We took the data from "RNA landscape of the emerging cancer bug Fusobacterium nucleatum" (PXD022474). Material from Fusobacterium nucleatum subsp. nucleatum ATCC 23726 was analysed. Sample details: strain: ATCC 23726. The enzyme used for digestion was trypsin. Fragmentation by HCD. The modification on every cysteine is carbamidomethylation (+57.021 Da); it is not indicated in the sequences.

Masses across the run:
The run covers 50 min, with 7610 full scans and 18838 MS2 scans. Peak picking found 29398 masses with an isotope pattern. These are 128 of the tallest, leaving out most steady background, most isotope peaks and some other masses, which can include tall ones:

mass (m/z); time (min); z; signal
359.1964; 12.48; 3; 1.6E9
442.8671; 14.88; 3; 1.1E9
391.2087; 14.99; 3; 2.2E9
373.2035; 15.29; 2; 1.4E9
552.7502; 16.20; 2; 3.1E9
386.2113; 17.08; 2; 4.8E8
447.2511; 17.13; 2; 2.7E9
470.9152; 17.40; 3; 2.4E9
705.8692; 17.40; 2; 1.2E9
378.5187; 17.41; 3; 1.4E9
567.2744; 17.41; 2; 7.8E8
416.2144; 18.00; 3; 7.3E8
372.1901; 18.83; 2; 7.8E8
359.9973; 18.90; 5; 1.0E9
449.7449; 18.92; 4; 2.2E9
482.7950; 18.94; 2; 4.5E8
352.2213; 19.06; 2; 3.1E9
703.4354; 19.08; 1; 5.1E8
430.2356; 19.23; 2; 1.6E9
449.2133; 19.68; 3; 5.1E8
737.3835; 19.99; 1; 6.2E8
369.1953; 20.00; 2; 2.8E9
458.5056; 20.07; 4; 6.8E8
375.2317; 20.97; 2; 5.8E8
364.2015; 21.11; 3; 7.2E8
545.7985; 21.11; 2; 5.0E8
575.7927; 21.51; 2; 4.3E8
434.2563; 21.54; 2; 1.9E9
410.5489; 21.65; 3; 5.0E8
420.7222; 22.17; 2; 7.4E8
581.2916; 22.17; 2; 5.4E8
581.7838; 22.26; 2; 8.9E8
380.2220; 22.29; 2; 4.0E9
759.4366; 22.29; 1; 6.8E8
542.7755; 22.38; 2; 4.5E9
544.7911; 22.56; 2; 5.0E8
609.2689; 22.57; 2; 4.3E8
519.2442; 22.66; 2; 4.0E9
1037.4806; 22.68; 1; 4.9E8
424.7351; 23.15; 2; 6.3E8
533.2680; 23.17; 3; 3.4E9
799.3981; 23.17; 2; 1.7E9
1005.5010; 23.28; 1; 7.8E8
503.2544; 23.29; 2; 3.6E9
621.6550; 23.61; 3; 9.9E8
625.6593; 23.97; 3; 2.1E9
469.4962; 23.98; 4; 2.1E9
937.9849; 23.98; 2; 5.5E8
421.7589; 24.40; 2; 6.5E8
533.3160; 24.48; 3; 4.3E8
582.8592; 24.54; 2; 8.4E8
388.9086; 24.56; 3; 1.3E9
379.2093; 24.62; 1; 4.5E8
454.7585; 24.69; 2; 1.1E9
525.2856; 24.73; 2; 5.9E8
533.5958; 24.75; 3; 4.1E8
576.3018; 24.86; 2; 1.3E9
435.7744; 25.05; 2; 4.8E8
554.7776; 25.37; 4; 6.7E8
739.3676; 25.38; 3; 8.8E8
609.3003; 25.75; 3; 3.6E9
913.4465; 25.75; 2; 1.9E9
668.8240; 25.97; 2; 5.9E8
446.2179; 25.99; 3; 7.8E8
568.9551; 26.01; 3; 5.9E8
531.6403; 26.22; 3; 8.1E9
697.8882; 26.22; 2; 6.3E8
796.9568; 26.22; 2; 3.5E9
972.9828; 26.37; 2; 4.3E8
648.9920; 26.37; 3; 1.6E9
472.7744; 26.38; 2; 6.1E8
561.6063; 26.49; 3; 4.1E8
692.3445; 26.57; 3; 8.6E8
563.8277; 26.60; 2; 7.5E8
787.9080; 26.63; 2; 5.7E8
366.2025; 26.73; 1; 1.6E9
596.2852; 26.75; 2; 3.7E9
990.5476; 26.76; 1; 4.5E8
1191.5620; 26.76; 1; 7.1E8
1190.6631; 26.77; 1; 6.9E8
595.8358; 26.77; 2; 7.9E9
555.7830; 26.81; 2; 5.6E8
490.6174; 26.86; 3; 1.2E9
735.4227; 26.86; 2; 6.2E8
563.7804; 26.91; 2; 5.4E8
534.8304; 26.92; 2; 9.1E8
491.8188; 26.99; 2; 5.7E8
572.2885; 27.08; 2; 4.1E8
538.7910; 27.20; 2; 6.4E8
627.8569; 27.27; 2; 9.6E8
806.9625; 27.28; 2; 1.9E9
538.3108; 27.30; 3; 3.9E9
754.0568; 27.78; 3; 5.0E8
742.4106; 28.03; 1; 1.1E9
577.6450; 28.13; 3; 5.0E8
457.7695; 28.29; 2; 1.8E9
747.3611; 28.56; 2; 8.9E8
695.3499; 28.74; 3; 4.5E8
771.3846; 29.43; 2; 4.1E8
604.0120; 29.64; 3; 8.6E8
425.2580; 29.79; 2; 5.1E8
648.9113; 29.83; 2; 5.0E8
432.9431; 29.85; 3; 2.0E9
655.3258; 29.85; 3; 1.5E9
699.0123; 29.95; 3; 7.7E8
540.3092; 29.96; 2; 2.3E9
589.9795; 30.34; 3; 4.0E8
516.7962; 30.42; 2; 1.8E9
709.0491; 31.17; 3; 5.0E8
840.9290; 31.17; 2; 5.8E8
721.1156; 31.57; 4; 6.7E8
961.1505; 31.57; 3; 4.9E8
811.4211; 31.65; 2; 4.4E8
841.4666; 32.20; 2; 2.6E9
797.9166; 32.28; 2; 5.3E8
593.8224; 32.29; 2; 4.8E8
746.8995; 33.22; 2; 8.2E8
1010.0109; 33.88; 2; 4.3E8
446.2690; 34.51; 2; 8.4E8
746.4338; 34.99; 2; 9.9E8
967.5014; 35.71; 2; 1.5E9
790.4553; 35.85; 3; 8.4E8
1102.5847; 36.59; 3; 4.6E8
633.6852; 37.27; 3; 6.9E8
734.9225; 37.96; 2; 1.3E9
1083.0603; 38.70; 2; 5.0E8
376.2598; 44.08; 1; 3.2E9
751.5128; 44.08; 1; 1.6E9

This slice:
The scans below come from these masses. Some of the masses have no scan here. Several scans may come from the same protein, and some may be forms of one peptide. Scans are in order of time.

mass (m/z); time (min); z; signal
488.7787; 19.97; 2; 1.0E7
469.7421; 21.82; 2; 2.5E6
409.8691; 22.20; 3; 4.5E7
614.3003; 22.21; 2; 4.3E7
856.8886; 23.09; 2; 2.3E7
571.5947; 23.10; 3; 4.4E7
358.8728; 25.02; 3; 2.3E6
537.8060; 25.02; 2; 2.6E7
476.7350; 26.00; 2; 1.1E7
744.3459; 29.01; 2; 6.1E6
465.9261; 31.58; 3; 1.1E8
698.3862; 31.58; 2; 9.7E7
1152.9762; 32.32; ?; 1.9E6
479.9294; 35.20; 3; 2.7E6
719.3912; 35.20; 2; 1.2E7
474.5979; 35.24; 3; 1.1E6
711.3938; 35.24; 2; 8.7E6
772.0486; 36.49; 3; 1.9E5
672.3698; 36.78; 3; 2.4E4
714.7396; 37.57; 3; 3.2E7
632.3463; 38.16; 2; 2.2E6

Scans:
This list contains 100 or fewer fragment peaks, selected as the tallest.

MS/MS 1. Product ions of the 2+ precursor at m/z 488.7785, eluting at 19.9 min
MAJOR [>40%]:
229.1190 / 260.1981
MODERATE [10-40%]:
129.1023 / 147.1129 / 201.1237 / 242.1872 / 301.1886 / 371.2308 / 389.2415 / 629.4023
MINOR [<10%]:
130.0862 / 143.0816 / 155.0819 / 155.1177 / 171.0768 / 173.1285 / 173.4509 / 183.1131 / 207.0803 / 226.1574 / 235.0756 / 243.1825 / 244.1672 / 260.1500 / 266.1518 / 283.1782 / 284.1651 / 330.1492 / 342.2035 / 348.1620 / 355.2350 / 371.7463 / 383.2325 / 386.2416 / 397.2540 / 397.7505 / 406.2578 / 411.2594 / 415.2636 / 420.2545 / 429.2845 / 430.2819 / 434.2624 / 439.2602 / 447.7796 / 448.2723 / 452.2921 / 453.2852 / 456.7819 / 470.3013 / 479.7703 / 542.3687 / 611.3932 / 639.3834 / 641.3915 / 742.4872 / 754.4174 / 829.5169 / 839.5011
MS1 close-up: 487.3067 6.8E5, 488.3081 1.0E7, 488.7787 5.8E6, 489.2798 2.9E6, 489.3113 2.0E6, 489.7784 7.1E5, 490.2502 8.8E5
Proposed peptide: M[+15.9949]SLSIKGPK
Reliability: 99%
Marked peaks:
y1 147.1129
y1-H2O 129.1023
y6 629.4023
y3 301.1886
y7 742.4872
y8-H2O++ 406.2578
y4 429.2845
y1-NH3 130.0862
y8 829.5169
b2 235.0756
a2 207.0803
y5 542.3687
y2 244.1672
b3 348.1620
p-CH4SO++ 456.7819
b2-CH4SO 171.0768
y3-NH3 284.1651
y2-H2O 226.1574
y6-H2O 611.3932
y3-H2O 283.1782
y7++ 371.7463
internal SIKG 386.2416
y8++ 415.2636
b3-H2O 330.1492

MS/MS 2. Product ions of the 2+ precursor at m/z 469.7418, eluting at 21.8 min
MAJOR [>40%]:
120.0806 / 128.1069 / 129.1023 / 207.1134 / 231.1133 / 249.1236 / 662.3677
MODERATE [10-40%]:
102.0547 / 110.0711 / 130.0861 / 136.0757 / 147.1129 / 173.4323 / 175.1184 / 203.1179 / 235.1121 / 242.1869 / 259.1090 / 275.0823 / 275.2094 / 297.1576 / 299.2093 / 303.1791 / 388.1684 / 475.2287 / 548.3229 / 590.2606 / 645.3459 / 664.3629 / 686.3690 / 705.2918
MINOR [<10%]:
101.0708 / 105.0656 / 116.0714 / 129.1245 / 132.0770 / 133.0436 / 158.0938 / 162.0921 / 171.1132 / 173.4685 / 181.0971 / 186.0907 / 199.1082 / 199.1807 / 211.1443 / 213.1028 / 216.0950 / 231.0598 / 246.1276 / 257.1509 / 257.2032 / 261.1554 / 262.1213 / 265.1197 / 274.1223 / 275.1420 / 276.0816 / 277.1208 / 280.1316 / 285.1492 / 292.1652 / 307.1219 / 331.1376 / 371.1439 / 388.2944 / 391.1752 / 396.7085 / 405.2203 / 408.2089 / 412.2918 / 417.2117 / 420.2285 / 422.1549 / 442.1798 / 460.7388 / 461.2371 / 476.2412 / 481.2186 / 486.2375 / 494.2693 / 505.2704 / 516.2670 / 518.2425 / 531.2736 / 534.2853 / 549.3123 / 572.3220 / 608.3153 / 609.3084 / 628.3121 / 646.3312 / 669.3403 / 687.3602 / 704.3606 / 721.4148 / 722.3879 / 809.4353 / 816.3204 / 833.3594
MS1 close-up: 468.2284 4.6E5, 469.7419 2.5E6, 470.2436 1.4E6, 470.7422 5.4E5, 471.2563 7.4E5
Proposed peptide: [+42.0106]-SFNCLKK
Reliability: 90%
Marked peaks:
y1-H2O 129.1023
y5 662.3677
F immonium 120.0806
a2 249.1236
y1 147.1129
y1-NH3 130.0861
y2 275.2094
b2-H2O 259.1090
a1 102.0547
internal NCL 388.1684
y5-NH3 645.3459
y4 548.3229
y6++ 405.2203
y3 388.2944
y6 809.4353
p-NH3++ 461.2371
p-H2O++ 460.7388
b2 277.1208
C(cam) immonium 133.0436
y6-NH3++ 396.7085

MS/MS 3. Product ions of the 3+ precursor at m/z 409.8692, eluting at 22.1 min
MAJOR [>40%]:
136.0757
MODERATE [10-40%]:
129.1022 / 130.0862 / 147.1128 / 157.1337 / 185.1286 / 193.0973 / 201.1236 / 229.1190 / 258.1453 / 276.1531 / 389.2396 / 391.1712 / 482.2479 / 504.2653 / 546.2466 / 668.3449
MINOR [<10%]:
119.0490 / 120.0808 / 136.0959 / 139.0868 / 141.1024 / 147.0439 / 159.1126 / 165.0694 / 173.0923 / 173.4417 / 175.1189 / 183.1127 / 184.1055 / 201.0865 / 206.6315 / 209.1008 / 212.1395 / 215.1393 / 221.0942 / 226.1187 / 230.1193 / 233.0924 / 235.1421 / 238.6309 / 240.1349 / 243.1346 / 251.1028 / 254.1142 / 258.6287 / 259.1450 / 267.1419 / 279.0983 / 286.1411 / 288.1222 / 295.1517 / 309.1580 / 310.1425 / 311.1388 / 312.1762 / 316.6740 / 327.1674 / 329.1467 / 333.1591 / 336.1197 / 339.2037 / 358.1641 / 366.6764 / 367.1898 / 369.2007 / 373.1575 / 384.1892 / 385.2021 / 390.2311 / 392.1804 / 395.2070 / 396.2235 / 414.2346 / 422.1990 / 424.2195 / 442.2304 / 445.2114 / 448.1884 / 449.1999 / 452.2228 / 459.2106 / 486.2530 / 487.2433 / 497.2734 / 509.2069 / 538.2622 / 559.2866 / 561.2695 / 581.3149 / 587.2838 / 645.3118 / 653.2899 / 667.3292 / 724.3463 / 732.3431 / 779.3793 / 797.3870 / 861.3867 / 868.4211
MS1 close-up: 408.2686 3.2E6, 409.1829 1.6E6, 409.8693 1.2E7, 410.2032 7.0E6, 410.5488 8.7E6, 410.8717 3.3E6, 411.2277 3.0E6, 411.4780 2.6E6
Proposed peptide: M[+15.9949]KDLGYDLEK
Reliability: 99%
Marked peaks:
Y immonium 136.0757
y4 504.2653
y2-H2O 258.1453
y1 147.1128
y1-H2O 129.1022
y2 276.1531
y3 389.2396
y1-NH3 130.0862
b5 561.2695
y5 667.3292
internal GYD 336.1197
b5-CH4SO 497.2734
internal YDL 392.1804
b3-CH4SO 327.1674
y4-H2O 486.2530
b2-CH4SO 212.1395
b3-H2O 373.1575
y4-NH3 487.2433
internal KDLG 414.2346
internal DLG 286.1411
internal DLGY 449.1999
Apparently also in the isolation window: AILAESVSM[+15.9949]HR [z=3] - y1 175.1189, b2 185.1286, y2 312.1762, y3 459.2106, y4 546.2466, y5 645.3118, y6 732.3431, y7 861.3867

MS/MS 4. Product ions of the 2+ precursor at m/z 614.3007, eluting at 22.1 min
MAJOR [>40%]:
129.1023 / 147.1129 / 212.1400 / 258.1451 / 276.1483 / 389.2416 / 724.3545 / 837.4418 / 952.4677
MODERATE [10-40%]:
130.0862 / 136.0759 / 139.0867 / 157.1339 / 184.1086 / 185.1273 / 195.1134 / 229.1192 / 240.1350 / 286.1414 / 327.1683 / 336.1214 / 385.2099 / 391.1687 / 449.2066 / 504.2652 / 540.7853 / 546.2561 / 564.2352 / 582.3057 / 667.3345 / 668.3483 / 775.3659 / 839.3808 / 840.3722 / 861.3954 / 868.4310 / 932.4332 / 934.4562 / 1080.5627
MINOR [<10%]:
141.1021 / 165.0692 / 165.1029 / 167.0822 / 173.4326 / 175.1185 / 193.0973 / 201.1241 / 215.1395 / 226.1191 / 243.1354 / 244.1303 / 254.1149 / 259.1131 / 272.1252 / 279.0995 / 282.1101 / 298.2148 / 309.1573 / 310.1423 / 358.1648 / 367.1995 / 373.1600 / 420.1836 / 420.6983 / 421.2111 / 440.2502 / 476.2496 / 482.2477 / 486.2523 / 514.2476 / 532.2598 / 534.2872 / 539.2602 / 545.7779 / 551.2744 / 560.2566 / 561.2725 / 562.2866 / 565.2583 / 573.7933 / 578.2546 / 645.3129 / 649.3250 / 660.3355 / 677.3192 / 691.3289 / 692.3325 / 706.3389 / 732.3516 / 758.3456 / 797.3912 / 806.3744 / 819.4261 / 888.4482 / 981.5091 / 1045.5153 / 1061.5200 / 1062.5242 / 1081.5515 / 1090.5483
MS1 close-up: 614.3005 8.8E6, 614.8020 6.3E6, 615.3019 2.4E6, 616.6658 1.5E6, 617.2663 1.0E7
Same neutral mass as scan 3, in a different charge state and at about the same time. The peaks in common include that scan's b5, y1, y3, y4 and y5.
Proposed peptide: M[+15.9949]KDLGYDLEK
Reliability: 99%
Marked peaks:
y8 952.4677
y1-H2O 129.1023
y6 724.3545
y7 837.4418
y1 147.1129
b2-CH4SO 212.1400
y3 389.2416
y2-H2O 258.1451
y4 504.2652
b3 391.1687
y1-NH3 130.0862
internal GYD 336.1214
internal DLGY 449.2066
b3-CH4SO 327.1683
p-CH4SO++ 582.3057
y5 667.3345
Y immonium 136.0759
internal DL 229.1192
y9 1080.5627
b7-CH4SO 775.3659
y9++ 540.7853
y8-H2O 934.4562
internal DLG 286.1414
internal DL-CO 201.1241
b3-H2O 373.1600
internal LE 243.1354
b7++ 420.1836
b4-CH4SO 440.2502
b5 561.2725
b6-CH4SO 660.3355
b2-NH3 259.1131
internal YD 279.0995
internal DLE 358.1648
b8-CH4SO 888.4482
y5-H2O 649.3250
internal KD 244.1303
y6-H2O 706.3389
internal LE-CO 215.1395
y7-H2O 819.4261

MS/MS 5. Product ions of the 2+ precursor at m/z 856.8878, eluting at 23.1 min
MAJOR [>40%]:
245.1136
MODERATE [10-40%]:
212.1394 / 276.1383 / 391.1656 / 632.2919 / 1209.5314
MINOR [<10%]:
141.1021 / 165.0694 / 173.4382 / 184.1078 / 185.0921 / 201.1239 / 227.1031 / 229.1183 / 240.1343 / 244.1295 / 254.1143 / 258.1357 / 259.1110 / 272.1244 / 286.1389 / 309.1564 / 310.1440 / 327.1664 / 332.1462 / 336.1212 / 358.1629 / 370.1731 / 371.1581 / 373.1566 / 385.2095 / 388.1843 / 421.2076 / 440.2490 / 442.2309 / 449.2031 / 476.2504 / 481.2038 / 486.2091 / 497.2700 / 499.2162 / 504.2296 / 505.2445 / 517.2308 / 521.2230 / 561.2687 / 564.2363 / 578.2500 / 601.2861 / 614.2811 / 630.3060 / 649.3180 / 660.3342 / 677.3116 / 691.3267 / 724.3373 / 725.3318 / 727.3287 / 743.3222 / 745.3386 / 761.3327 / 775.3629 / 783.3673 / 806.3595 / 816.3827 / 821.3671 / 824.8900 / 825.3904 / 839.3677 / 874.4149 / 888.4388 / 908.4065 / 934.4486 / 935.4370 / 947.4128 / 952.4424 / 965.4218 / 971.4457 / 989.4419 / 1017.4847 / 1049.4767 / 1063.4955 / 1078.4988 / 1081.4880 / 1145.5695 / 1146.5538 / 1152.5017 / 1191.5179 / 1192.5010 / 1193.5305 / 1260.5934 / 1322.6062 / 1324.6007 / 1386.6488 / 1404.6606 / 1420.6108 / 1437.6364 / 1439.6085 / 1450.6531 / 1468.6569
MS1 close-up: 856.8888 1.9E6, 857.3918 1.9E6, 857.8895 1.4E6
Compared with scan 4, this peptide measures about 485.17 Da heavier. Recurring here: scan 4's b3 and b5. Shifted by that mass: that scan's y1 to 632.2919 (y6 here), y3 to 874.4149 (y8 here), y4 to 989.4419 (y9 here), y5 to 1152.5017 (y10 here), y6 to 1209.5314 (y11 here).
Proposed peptide: M[+15.9949]KDLGYDLEKN[+0.9840]GSPE
Reliability: 99%
Marked peaks:
y2 245.1136
b3 391.1656
y6 632.2919
b2 276.1383
b2-CH4SO 212.1394
y11 1209.5314
y3 332.1462
internal KN[+0.9840]GS 388.1843
b3-CH4SO 327.1664
y9 989.4419
y7 761.3327
b7 839.3677
y13 1437.6364
y8 874.4149
b13-CH4SO 1404.6606
internal DLGY 449.2031
b9-CH4SO 1017.4847
b7-CH4SO 775.3629
b6 724.3373
b3-H2O 373.1566
b9 1081.4880
y12 1322.6062
internal GYD 336.1212
y6-H2O 614.2811
p-CH4SO++ 13C 825.3904
b8-H2O 934.4486
b6-CH4SO 660.3342
b13 1468.6569
y11-H2O 1191.5179
y10 1152.5017
b8 952.4424
b4-CH4SO 440.2490
p-CH4SO++ 824.8900
b5 561.2687
internal DL 229.1183
y7-H2O 743.3222
b11 1324.6007
internal DLG 286.1389
y4-H2O 371.1581
internal SP 185.0921
b5-CH4SO 497.2700
b14++ 783.3673
y2-H2O 227.1031
internal DL-CO 201.1239
b12++ 691.3267
y11-NH3 1192.5010
internal DLE 358.1629
b2-NH3 259.1110
y9-H2O 971.4457
b9-H2O 1063.4955
internal KD 244.1295
internal YDLE 521.2230
b13-H2O 1450.6531
y13-NH3 1420.6108

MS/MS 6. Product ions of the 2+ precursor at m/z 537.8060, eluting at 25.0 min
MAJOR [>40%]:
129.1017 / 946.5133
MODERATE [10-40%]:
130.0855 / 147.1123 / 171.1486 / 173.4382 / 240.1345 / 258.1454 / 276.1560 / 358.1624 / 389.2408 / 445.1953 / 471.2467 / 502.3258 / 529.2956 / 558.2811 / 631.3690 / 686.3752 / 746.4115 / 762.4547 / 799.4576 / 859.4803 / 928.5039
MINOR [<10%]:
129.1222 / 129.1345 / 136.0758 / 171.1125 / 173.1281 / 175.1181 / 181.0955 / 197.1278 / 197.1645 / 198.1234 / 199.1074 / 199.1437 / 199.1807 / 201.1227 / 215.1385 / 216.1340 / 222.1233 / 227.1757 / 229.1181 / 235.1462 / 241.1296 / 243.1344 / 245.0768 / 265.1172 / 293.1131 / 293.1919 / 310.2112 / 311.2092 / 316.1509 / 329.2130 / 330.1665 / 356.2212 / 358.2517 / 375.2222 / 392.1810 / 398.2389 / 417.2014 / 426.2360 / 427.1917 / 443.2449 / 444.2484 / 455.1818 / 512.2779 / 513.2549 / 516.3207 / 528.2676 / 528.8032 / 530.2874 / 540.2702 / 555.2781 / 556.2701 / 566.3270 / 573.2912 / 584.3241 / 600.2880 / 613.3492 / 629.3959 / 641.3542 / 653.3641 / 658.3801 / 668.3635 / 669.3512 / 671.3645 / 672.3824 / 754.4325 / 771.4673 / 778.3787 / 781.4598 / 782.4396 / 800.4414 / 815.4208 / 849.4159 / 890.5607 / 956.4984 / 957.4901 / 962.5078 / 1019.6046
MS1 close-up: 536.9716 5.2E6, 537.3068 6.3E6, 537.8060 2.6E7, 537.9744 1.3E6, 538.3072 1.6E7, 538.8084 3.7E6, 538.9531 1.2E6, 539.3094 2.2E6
Proposed peptide: KSLDEILEK
Reliability: 99%
Marked peaks:
y1-H2O 129.1017
y8 946.5133
y1 147.1123
y3 389.2408
y2-H2O 258.1454
y7 859.4803
y2 276.1560
internal SLDE 445.1953
y1-NH3 130.0855
b6 686.3752
internal LDE 358.1624
p-NH3++ 529.2956
y5 631.3690
internal LDEI 471.2467
b8 928.5039
b7 799.4576
y4 502.3258
internal DE 245.0768
b5 573.2912
b5-NH3 556.2701
b6-H2O 668.3635
internal EI 243.1344
b6-NH3 669.3512
b4 444.2484
internal SLD 316.1509
internal LD 229.1181
a6 658.3801
internal SL 201.1227
b5-H2O 555.2781
b2 216.1340
b2-H2O 198.1234
p-H2O++ 528.8032
b2-NH3 199.1074
internal SL-CO 173.1281
b7-NH3 782.4396
a7 771.4673
internal EI-CO 215.1385
internal EIL 356.2212
b4-H2O 426.2360
b3-H2O 311.2092
Apparently also in the isolation window: ILASCGVLDK [z=2] - b2 227.1757, y3 375.2222, y7 778.3787, y8 849.4159, y9 962.5078

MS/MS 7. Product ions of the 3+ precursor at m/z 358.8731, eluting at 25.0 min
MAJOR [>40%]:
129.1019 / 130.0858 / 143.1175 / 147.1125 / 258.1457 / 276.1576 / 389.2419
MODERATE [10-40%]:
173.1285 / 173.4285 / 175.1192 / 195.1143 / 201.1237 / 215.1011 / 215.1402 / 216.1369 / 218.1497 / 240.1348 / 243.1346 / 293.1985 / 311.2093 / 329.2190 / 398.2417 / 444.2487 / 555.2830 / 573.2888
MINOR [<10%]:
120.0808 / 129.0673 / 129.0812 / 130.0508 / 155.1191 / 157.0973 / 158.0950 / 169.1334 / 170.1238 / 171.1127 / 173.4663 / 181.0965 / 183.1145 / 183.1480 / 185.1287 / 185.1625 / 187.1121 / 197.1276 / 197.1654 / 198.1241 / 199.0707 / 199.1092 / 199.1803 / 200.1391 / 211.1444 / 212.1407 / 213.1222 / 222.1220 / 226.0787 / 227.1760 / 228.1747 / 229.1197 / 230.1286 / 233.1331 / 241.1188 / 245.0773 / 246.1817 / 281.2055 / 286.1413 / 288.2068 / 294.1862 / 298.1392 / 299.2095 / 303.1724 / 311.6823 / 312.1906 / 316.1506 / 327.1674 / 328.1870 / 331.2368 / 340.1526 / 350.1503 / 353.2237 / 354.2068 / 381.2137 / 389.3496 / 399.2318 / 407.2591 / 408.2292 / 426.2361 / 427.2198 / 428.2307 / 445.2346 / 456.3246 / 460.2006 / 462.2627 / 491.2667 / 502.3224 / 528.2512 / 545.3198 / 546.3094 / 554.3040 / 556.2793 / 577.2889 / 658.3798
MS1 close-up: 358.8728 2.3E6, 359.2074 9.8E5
Same neutral mass as scan 6, in a different charge state and at about the same time. Recurring here: that scan's b2, b4, b5, y1, y2, y3 and y4.
Proposed peptide: KSLDEILEK
Reliability: 99%
Marked peaks:
y1-H2O 129.1019
y1 147.1125
y2-H2O 258.1457
y1-NH3 130.0858
y3 389.2419
y2 276.1576
internal EI-CO 215.1402
b4 444.2487
b3 329.2190
internal SL-CO 173.1285
internal EI 243.1346
b3-H2O 311.2093
b2 216.1369
internal SL 201.1237
b5 573.2888
b5-H2O 555.2830
internal DE 245.0773
b2-H2O 198.1241
internal IL-CO 199.1803
internal SLD 316.1506
b4-H2O 426.2361
b2-NH3 199.1092
internal LD 229.1197
internal IL 227.1760
b4-NH3 427.2198
y4 502.3224
b3-NH3 312.1906
internal SL-H2O 183.1145
internal SLD-H2O 298.1392

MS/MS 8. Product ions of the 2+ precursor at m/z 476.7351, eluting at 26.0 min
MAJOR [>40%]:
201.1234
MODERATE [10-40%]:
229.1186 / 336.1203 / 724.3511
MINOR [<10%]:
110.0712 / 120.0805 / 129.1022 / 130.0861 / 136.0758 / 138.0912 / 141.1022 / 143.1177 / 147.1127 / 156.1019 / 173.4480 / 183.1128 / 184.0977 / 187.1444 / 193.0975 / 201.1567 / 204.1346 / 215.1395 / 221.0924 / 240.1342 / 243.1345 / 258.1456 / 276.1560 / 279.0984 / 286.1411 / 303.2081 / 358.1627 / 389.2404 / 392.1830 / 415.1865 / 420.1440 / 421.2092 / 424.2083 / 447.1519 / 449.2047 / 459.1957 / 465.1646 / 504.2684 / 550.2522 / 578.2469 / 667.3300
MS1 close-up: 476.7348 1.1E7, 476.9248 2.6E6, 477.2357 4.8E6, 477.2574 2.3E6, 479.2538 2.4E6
Compared with scan 3, the neutral mass is about 275.13 Da lighter. Shared peaks include scan 3's y1, y2, y3, y4 and y5. Moved by the same mass: scan 3's b5 to 286.1411 (b3 here).
Proposed peptide: DLGYDLEK
Reliability: 99%
Marked peaks:
a2 201.1234
y6 724.3511
internal GYD 336.1203
b2 229.1186
y2 276.1560
a3 258.1456
y3 389.2404
y4 504.2684
y1 147.1127
internal GY 221.0924
y1-H2O 129.1022
Y immonium 136.0758
internal GY-CO 193.0975
y5 667.3300
y1-NH3 130.0861
b4 449.2047
a4 421.2092
internal YD 279.0984
internal LE 243.1345
b3 286.1411
internal DLE 358.1627
internal LE-CO 215.1395
internal YDL 392.1830

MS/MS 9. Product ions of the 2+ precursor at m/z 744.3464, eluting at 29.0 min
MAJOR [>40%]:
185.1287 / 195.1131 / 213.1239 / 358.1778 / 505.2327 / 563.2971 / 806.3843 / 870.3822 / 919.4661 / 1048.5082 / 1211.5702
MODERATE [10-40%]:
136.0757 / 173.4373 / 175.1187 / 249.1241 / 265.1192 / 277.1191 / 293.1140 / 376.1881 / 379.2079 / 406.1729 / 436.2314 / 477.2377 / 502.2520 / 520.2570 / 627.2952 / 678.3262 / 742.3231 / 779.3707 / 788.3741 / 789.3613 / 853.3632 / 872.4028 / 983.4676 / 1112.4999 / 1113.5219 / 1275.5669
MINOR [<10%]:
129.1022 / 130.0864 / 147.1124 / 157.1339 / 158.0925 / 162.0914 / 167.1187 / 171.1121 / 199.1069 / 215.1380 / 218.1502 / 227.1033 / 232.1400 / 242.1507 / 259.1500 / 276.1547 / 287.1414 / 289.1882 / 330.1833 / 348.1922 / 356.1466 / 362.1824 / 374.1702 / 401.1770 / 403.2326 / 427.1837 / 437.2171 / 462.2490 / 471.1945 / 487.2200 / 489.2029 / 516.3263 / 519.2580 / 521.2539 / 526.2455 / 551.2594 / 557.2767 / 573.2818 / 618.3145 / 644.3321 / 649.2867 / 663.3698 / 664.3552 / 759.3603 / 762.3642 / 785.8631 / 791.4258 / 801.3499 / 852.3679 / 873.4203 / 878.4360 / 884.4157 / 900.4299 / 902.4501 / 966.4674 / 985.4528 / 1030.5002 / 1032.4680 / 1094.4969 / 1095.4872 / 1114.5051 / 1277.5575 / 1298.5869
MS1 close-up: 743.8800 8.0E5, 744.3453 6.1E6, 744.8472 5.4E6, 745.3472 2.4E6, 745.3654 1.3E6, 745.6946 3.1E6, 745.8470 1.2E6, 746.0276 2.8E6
Proposed peptide: [+26.0157]-VSYEIQDTM[+15.9949]FGR
Reliability: 90%
Marked peaks:
b2 213.1239
b2-H2O 195.1131
a2 185.1287
y7-CH4SO 806.3843
y8-CH4SO 919.4661
b4 505.2327
b3-H2O 358.1778
y7 870.3822
y9-CH4SO 1048.5082
y10-CH4SO 1211.5702
y5-CH4SO 563.2971
y8 983.4676
y6-CH4SO 678.3262
internal YE 293.1140
y5 627.2952
Y immonium 136.0757
y6 742.3231
b3 376.1881
a4 477.2377
y9 1112.4999
y10 1275.5669
y7-NH3 853.3632
y3 379.2079
internal YE-CO 265.1192
y1 175.1187
y2 232.1400
b4-H2O 487.2200
y9-NH3 1095.4872
a3 348.1922
y4 526.2455
y4-CH4SO 462.2490
y7-H2O 852.3679
y9-H2O 1094.4969
b5 618.3145
y3-NH3 362.1824
internal IQ 242.1507
y1-NH3 158.0925
y7-NH3++ 427.1837

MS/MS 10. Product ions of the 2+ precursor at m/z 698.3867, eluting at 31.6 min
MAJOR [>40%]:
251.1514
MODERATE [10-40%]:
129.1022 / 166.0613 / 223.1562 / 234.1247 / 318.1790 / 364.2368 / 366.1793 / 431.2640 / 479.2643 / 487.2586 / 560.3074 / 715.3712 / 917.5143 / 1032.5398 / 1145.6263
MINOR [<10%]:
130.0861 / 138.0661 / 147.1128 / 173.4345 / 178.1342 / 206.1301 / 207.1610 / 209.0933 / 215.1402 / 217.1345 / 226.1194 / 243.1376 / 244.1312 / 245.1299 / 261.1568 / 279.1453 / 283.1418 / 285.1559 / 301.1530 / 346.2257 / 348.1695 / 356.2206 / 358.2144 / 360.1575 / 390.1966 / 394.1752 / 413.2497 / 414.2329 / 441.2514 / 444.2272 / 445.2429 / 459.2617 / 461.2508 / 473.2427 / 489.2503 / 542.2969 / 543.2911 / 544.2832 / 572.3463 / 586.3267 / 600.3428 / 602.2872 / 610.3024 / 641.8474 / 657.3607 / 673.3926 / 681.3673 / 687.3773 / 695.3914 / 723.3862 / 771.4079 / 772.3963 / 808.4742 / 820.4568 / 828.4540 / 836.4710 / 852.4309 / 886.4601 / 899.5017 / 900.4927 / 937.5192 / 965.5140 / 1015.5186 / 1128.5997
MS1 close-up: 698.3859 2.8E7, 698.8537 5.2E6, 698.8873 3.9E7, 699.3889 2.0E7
Proposed peptide: LHLDPFLEIGNK
Reliability: 99%
Marked peaks:
b2 251.1514
y8 917.5143
a2 223.1562
b3 364.2368
y4 431.2640
internal PFLE 487.2586
y3 318.1790
b4 479.2643
internal HLD 366.1793
y10 1145.6263
y9 1032.5398
y1-H2O 129.1022
y5 560.3074
y11++ 641.8474
internal PF 245.1299
y2 261.1568
y6 673.3926
b8 965.5140
internal PFL 358.2144
internal PFLEI 600.3428
internal LDPF 473.2427
b6 723.3862
internal DPF 360.1575
y1 147.1128
internal LE 243.1376
y8-NH3 900.4927
y2-NH3 244.1312
y5-H2O 542.2969
internal PF-CO 217.1345
b7 836.4710
b3-H2O 346.2257
y8++ 459.2617
y1-NH3 130.0861
y7 820.4568
y3-NH3 301.1530
internal PFLEIG 657.3607
y8-H2O 899.5017
y4-NH3 414.2329
y9-NH3 1015.5186
a6 695.3914
internal LEI 356.2206
b4-H2O 461.2508
y4-H2O 413.2497
a7 808.4742
y10-NH3 1128.5997
internal IGN 285.1559
internal LE-CO 215.1402
a8 937.5192

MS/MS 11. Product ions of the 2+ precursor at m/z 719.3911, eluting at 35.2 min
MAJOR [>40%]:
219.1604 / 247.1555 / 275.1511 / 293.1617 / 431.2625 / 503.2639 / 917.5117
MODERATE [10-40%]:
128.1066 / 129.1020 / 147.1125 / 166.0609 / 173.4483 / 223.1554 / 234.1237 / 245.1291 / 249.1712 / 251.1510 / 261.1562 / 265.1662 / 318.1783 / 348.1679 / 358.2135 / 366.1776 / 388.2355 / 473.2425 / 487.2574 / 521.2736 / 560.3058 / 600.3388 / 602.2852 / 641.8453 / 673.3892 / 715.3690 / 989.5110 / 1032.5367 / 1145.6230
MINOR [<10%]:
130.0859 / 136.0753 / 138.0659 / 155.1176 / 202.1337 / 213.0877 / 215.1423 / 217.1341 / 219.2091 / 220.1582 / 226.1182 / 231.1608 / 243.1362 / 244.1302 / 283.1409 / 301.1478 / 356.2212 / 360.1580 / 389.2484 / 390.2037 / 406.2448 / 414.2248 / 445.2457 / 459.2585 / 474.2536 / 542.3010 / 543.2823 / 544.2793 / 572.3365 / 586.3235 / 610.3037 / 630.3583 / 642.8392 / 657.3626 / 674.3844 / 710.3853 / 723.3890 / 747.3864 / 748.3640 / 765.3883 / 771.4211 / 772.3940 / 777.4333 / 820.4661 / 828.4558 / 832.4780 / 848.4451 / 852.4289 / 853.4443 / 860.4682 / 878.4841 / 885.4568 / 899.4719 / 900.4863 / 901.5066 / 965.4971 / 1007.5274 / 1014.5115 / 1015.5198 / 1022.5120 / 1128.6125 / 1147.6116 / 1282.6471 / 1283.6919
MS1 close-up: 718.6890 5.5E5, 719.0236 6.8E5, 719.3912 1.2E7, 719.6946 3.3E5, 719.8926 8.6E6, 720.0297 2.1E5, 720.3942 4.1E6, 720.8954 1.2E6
Relative to scan 10, this peptide measures about 42.01 Da heavier. The peaks in common include scan 10's y5, y6, y7, y8, y8++, y9, y10 and y11++. Shifted by that mass: scan 10's b2 to 293.1617, b3 to 406.2448, b4 to 521.2736, b6 to 765.3883, b7 to 878.4841.
Proposed peptide: [+42.0106]-LHLDPFLEIGNK
Reliability: 85%
Marked peaks:
y8 917.5117
b2-H2O 275.1511
b2 293.1617
y4 431.2625
b4-H2O 503.2639
y10 1145.6230
y3 318.1783
y9 1032.5367
internal PFLE 487.2574
y1-H2O 129.1020
y5 560.3058
a1 128.1066
internal HL 251.1510
internal HLD 366.1776
a2 265.1662
y2 261.1562
y11++ 641.8453
internal HL-CO 223.1554
y6 673.3892
y1 147.1125
internal PFLEI 600.3388
b3-H2O 388.2355
internal PF 245.1291
b4 521.2736
internal PFL 358.2135
internal LDPF 473.2425
b8-H2O 989.5110
internal DPF 360.1580
y8-NH3 900.4863
b6-H2O 747.3864
y2-NH3 244.1302
b3 406.2448
internal LE 243.1362
b8 1007.5274
internal PF-CO 217.1341
y1-NH3 130.0859
p-H2O++ 710.3853
b6 765.3883
b7-H2O 860.4682
y9-NH3 1015.5198
y7 820.4661
y8++ 459.2585
internal PFLEIG 657.3626
b7 878.4841
y3-NH3 301.1478
internal DP 213.0877
internal FLE 390.2037
internal LEI 356.2212
y5-NH3 543.2823

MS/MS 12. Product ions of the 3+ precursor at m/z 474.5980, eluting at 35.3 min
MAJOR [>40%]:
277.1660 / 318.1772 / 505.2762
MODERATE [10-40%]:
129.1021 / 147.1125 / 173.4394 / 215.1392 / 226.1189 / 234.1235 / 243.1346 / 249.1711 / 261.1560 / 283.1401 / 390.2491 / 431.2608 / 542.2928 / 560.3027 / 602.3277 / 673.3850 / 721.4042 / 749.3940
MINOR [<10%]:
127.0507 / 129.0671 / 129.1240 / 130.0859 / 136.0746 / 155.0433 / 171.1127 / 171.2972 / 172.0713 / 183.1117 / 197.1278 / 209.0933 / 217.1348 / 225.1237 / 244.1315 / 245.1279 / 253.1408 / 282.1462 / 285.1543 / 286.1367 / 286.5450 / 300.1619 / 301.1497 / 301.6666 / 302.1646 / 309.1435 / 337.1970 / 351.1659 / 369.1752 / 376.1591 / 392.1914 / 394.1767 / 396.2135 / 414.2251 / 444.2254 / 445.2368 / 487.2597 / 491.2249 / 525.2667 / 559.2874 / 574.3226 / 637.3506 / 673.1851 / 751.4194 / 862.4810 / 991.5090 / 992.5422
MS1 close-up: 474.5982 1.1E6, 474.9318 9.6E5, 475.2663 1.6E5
Compared with scan 10, the neutral mass is about 26.01 Da heavier. Shared peaks include that scan's y1, y2, y3, y4, y5 and y6. Moved by the same mass: scan 10's b2 to 277.1660, b3 to 390.2491, b4 to 505.2762, b6 to 749.3940, b7 to 862.4810.
Proposed peptide: [+26.0157]-LHLDPFLEIGNK
Reliability: 90%
Marked peaks:
b4 505.2762
b2 277.1660
y3 318.1772
a2 249.1711
y4 431.2608
y5 560.3027
y1-H2O 129.1021
b5 602.3277
b6 749.3940
y6 673.3850
b3 390.2491
y5-H2O 542.2928
internal LE 243.1346
internal LE-CO 215.1392
y2 261.1560
a6 721.4042
y1 147.1125
y2-NH3 244.1315
y3-NH3 301.1497
internal PF-CO 217.1348
y1-NH3 130.0859
b4++ 253.1408
internal LE-H2O 225.1237
b4-H2O 487.2597
internal GN 172.0713
b7 862.4810
internal IGN 285.1543
internal PF 245.1279
b5++ 301.6666
y6++ 337.1970
internal IG 171.1127

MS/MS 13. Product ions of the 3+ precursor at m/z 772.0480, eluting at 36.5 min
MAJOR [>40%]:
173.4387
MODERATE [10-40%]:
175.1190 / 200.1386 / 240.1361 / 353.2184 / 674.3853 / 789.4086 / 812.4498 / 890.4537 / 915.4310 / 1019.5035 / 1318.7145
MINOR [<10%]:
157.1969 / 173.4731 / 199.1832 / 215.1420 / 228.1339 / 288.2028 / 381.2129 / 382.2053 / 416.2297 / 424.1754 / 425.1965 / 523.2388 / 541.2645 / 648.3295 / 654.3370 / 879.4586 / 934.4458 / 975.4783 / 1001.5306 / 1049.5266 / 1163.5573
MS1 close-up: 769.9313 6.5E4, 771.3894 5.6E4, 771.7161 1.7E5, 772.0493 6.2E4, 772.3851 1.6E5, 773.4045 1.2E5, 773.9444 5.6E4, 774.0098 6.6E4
Proposed peptide: M[+15.9949]TDFDKLTLNVETDGSIEIR selected as M+1
Reliability: 90%
Marked peaks:
y8 890.4537
y9 1019.5035
y6 674.3853
y1 175.1190
y7 789.4086
b7-H2O++ 425.1965
b9++ 541.2645
y2 288.2028

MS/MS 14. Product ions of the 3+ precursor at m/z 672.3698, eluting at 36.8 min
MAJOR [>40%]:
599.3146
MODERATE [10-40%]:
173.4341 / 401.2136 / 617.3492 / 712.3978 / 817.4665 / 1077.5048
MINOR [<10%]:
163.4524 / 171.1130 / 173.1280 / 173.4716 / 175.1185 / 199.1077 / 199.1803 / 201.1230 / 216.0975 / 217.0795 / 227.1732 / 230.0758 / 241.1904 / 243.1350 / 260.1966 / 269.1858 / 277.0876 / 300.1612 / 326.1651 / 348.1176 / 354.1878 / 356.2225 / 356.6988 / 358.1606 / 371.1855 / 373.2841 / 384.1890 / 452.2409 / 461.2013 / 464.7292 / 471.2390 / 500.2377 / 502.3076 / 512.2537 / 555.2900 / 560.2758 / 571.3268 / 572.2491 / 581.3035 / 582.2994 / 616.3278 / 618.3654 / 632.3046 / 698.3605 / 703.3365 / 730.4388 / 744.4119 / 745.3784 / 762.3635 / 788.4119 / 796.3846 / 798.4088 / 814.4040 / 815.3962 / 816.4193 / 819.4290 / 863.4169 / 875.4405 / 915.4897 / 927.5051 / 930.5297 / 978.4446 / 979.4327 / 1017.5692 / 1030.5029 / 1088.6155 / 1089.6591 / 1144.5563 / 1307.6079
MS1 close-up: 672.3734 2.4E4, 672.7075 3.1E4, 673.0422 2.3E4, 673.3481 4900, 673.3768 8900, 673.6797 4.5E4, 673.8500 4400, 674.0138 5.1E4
Proposed peptide: AGIEEVSQLASLSLN[+0.9840]ELLK
Reliability: 95%
Marked peaks:
b6 599.3146
y7 817.4665
y5 617.3492
b6-H2O 581.3035
y9 1017.5692
internal EEV 358.1606
y6 730.4388
b8 814.4040
b5 500.2377
b8-H2O 796.3846
y3 373.2841
y2 260.1966
y10 1088.6155
b4 371.1855

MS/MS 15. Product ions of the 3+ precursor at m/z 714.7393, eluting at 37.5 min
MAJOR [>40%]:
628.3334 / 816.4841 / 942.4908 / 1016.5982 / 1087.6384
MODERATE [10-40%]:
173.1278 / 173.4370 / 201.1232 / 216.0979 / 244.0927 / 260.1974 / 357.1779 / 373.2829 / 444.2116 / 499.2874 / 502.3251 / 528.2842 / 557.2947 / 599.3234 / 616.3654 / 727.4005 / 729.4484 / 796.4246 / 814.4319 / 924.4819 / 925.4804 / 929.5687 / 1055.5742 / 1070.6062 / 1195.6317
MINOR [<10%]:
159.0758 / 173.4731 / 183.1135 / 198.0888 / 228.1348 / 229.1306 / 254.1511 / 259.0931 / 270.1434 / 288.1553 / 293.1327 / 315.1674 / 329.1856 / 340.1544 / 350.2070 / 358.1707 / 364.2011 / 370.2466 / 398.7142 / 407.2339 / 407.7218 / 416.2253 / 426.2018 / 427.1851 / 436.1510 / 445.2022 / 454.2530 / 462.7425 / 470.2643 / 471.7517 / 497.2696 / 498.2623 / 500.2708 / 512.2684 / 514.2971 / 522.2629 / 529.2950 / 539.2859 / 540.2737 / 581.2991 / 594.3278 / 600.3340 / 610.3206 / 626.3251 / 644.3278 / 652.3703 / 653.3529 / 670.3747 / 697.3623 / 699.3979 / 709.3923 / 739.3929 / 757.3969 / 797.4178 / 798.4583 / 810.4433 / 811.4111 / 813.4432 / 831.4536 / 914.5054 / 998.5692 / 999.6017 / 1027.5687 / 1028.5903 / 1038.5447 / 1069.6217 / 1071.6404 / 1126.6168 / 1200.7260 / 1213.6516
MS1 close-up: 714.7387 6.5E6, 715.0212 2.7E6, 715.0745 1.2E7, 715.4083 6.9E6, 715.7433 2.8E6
Proposed peptide: KAGIEEVSQLASLSLNELLK
Reliability: 99%
Marked peaks:
y7 816.4841
b9 942.4908
y9 1016.5982
y10 1087.6384
b6 628.3334
b7 727.4005
y6 729.4484
y8 929.5687
y5 616.3654
b8-H2O 796.4246
internal SQ 216.0979
internal LNE 357.1779
b9-NH3 925.4804
b8 814.4319
b9-H2O 924.4819
internal SL-CO 173.1278
b10 1055.5742
internal EVSQ 444.2116
y2 260.1974
b12-H2O 1195.6317
b10++ 528.2842
y3 373.2829
internal SL 201.1232
y4 502.3251
b5 499.2874
y10-NH3 1070.6062
internal NE 244.0927
b8-NH3 797.4178
y11 1200.7260
b9-H2O++ 462.7425
b12 1213.6516
b4 370.2466
b11 1126.6168
internal LNEL 470.2643
y13-H2O++ 699.3979
y10-H2O 1069.6217
b8-H2O++ 398.7142
internal VSQ 315.1674
b8++ 407.7218
b9++ 471.7517
b19++ 998.5692
b7++ 364.2011
internal SQL 329.1856
a6 600.3340
internal SQ-H2O 198.0888
internal EE 259.0931
b10-NH3 1038.5447
internal SLS 288.1553
internal AS 159.0758
b6-H2O 610.3206
b2-NH3 183.1135
internal SLS-H2O 270.1434
internal LN 228.1348
b7-H2O 709.3923

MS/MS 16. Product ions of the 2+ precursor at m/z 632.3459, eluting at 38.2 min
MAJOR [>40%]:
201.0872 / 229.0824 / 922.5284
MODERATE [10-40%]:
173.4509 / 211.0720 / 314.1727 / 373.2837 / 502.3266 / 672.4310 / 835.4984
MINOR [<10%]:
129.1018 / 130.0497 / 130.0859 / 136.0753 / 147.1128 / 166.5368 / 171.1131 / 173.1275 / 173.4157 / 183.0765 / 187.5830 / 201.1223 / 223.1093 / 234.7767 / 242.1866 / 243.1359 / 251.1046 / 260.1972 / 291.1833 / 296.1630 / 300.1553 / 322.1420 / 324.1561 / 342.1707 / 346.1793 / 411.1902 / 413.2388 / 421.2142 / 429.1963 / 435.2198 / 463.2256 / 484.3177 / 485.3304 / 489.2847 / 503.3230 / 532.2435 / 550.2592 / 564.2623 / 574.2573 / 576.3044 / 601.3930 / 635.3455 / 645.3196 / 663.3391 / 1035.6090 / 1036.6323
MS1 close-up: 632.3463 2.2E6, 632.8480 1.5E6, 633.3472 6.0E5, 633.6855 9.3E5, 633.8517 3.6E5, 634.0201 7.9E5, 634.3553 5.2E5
Proposed peptide: [+42.0106]-DALSYAVELLK
Reliability: 40%
Alternative assignments: [+42.0106]-DAISYAVELLK (prob. 40%)
Marked peaks, taking the likeliest candidate:
b2 229.0824
a2 201.0872
y8 922.5284
y7 835.4984
b2-H2O 211.0720
y6 672.4310
y3 373.2837
y4 502.3266
a3 314.1727
b4-H2O 411.1902
internal SYA 322.1420
b3 342.1707
y9 1035.6090
y5 601.3930
internal AVE 300.1553
y2 260.1972
y1 147.1128
internal AVEL 413.2388
internal AV 171.1131
y1-H2O 129.1018
a1 130.0497
internal LS 201.1223
internal SY-CO 223.1093
b4 429.1963
internal SY 251.1046
y4-H2O 484.3177
y2-H2O 242.1866
b5-H2O 574.2573
Y immonium 136.0753
b3-H2O 324.1561
internal EL 243.1359
y1-NH3 130.0859
internal LS-CO 173.1275

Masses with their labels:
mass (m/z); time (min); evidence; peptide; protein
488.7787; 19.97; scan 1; M[+15.9949]SLSIKGPK; rpoA
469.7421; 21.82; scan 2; [+42.0106]-SFNCLKK; rpoA
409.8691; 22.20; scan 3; M[+15.9949]KDLGYDLEK; rpoA
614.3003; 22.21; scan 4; M[+15.9949]KDLGYDLEK; rpoA
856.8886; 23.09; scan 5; M[+15.9949]KDLGYDLEKN[+0.9840]GSPE; rpoA
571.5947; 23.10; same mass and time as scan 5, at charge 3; M[+15.9949]KDLGYDLEKN[+0.9840]GSPE; rpoA
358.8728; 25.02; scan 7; KSLDEILEK; rpoA
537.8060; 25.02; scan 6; KSLDEILEK; rpoA
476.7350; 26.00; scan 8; DLGYDLEK; rpoA
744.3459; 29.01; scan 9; [+26.0157]-VSYEIQDTM[+15.9949]FGR; rpoA
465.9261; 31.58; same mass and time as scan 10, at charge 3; LHLDPFLEIGNK; rpoA
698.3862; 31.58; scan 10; LHLDPFLEIGNK; rpoA
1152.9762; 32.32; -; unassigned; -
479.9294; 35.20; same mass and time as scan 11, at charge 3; [+42.0106]-LHLDPFLEIGNK; rpoA
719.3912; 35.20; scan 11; [+42.0106]-LHLDPFLEIGNK; rpoA
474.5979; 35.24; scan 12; [+26.0157]-LHLDPFLEIGNK; rpoA
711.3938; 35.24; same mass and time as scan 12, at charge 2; [+26.0157]-LHLDPFLEIGNK; rpoA
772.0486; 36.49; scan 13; M[+15.9949]TDFDKLTLNVETDGSIEIR selected as M+1; rpoA
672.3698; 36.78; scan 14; AGIEEVSQLASLSLN[+0.9840]ELLK; rpoA
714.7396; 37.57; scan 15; KAGIEEVSQLASLSLNELLK; rpoA
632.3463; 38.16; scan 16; [+42.0106]-DALSYAVELLK (only a guess); rpoA, if the peptide is right

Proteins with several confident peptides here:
- Scans 1, 2, 3, 4, 5, 6, 7, 8, 9, 10, 11, 12, 13, 14 and 15: 11 peptides of DNA-directed RNA polymerase subunit alpha (rpoA, Q8RE44). These scans cover residues 99-107, 178-209, 221-232, 271-296 and 303-326 of its 326 residues. Scan 16 may belong here too.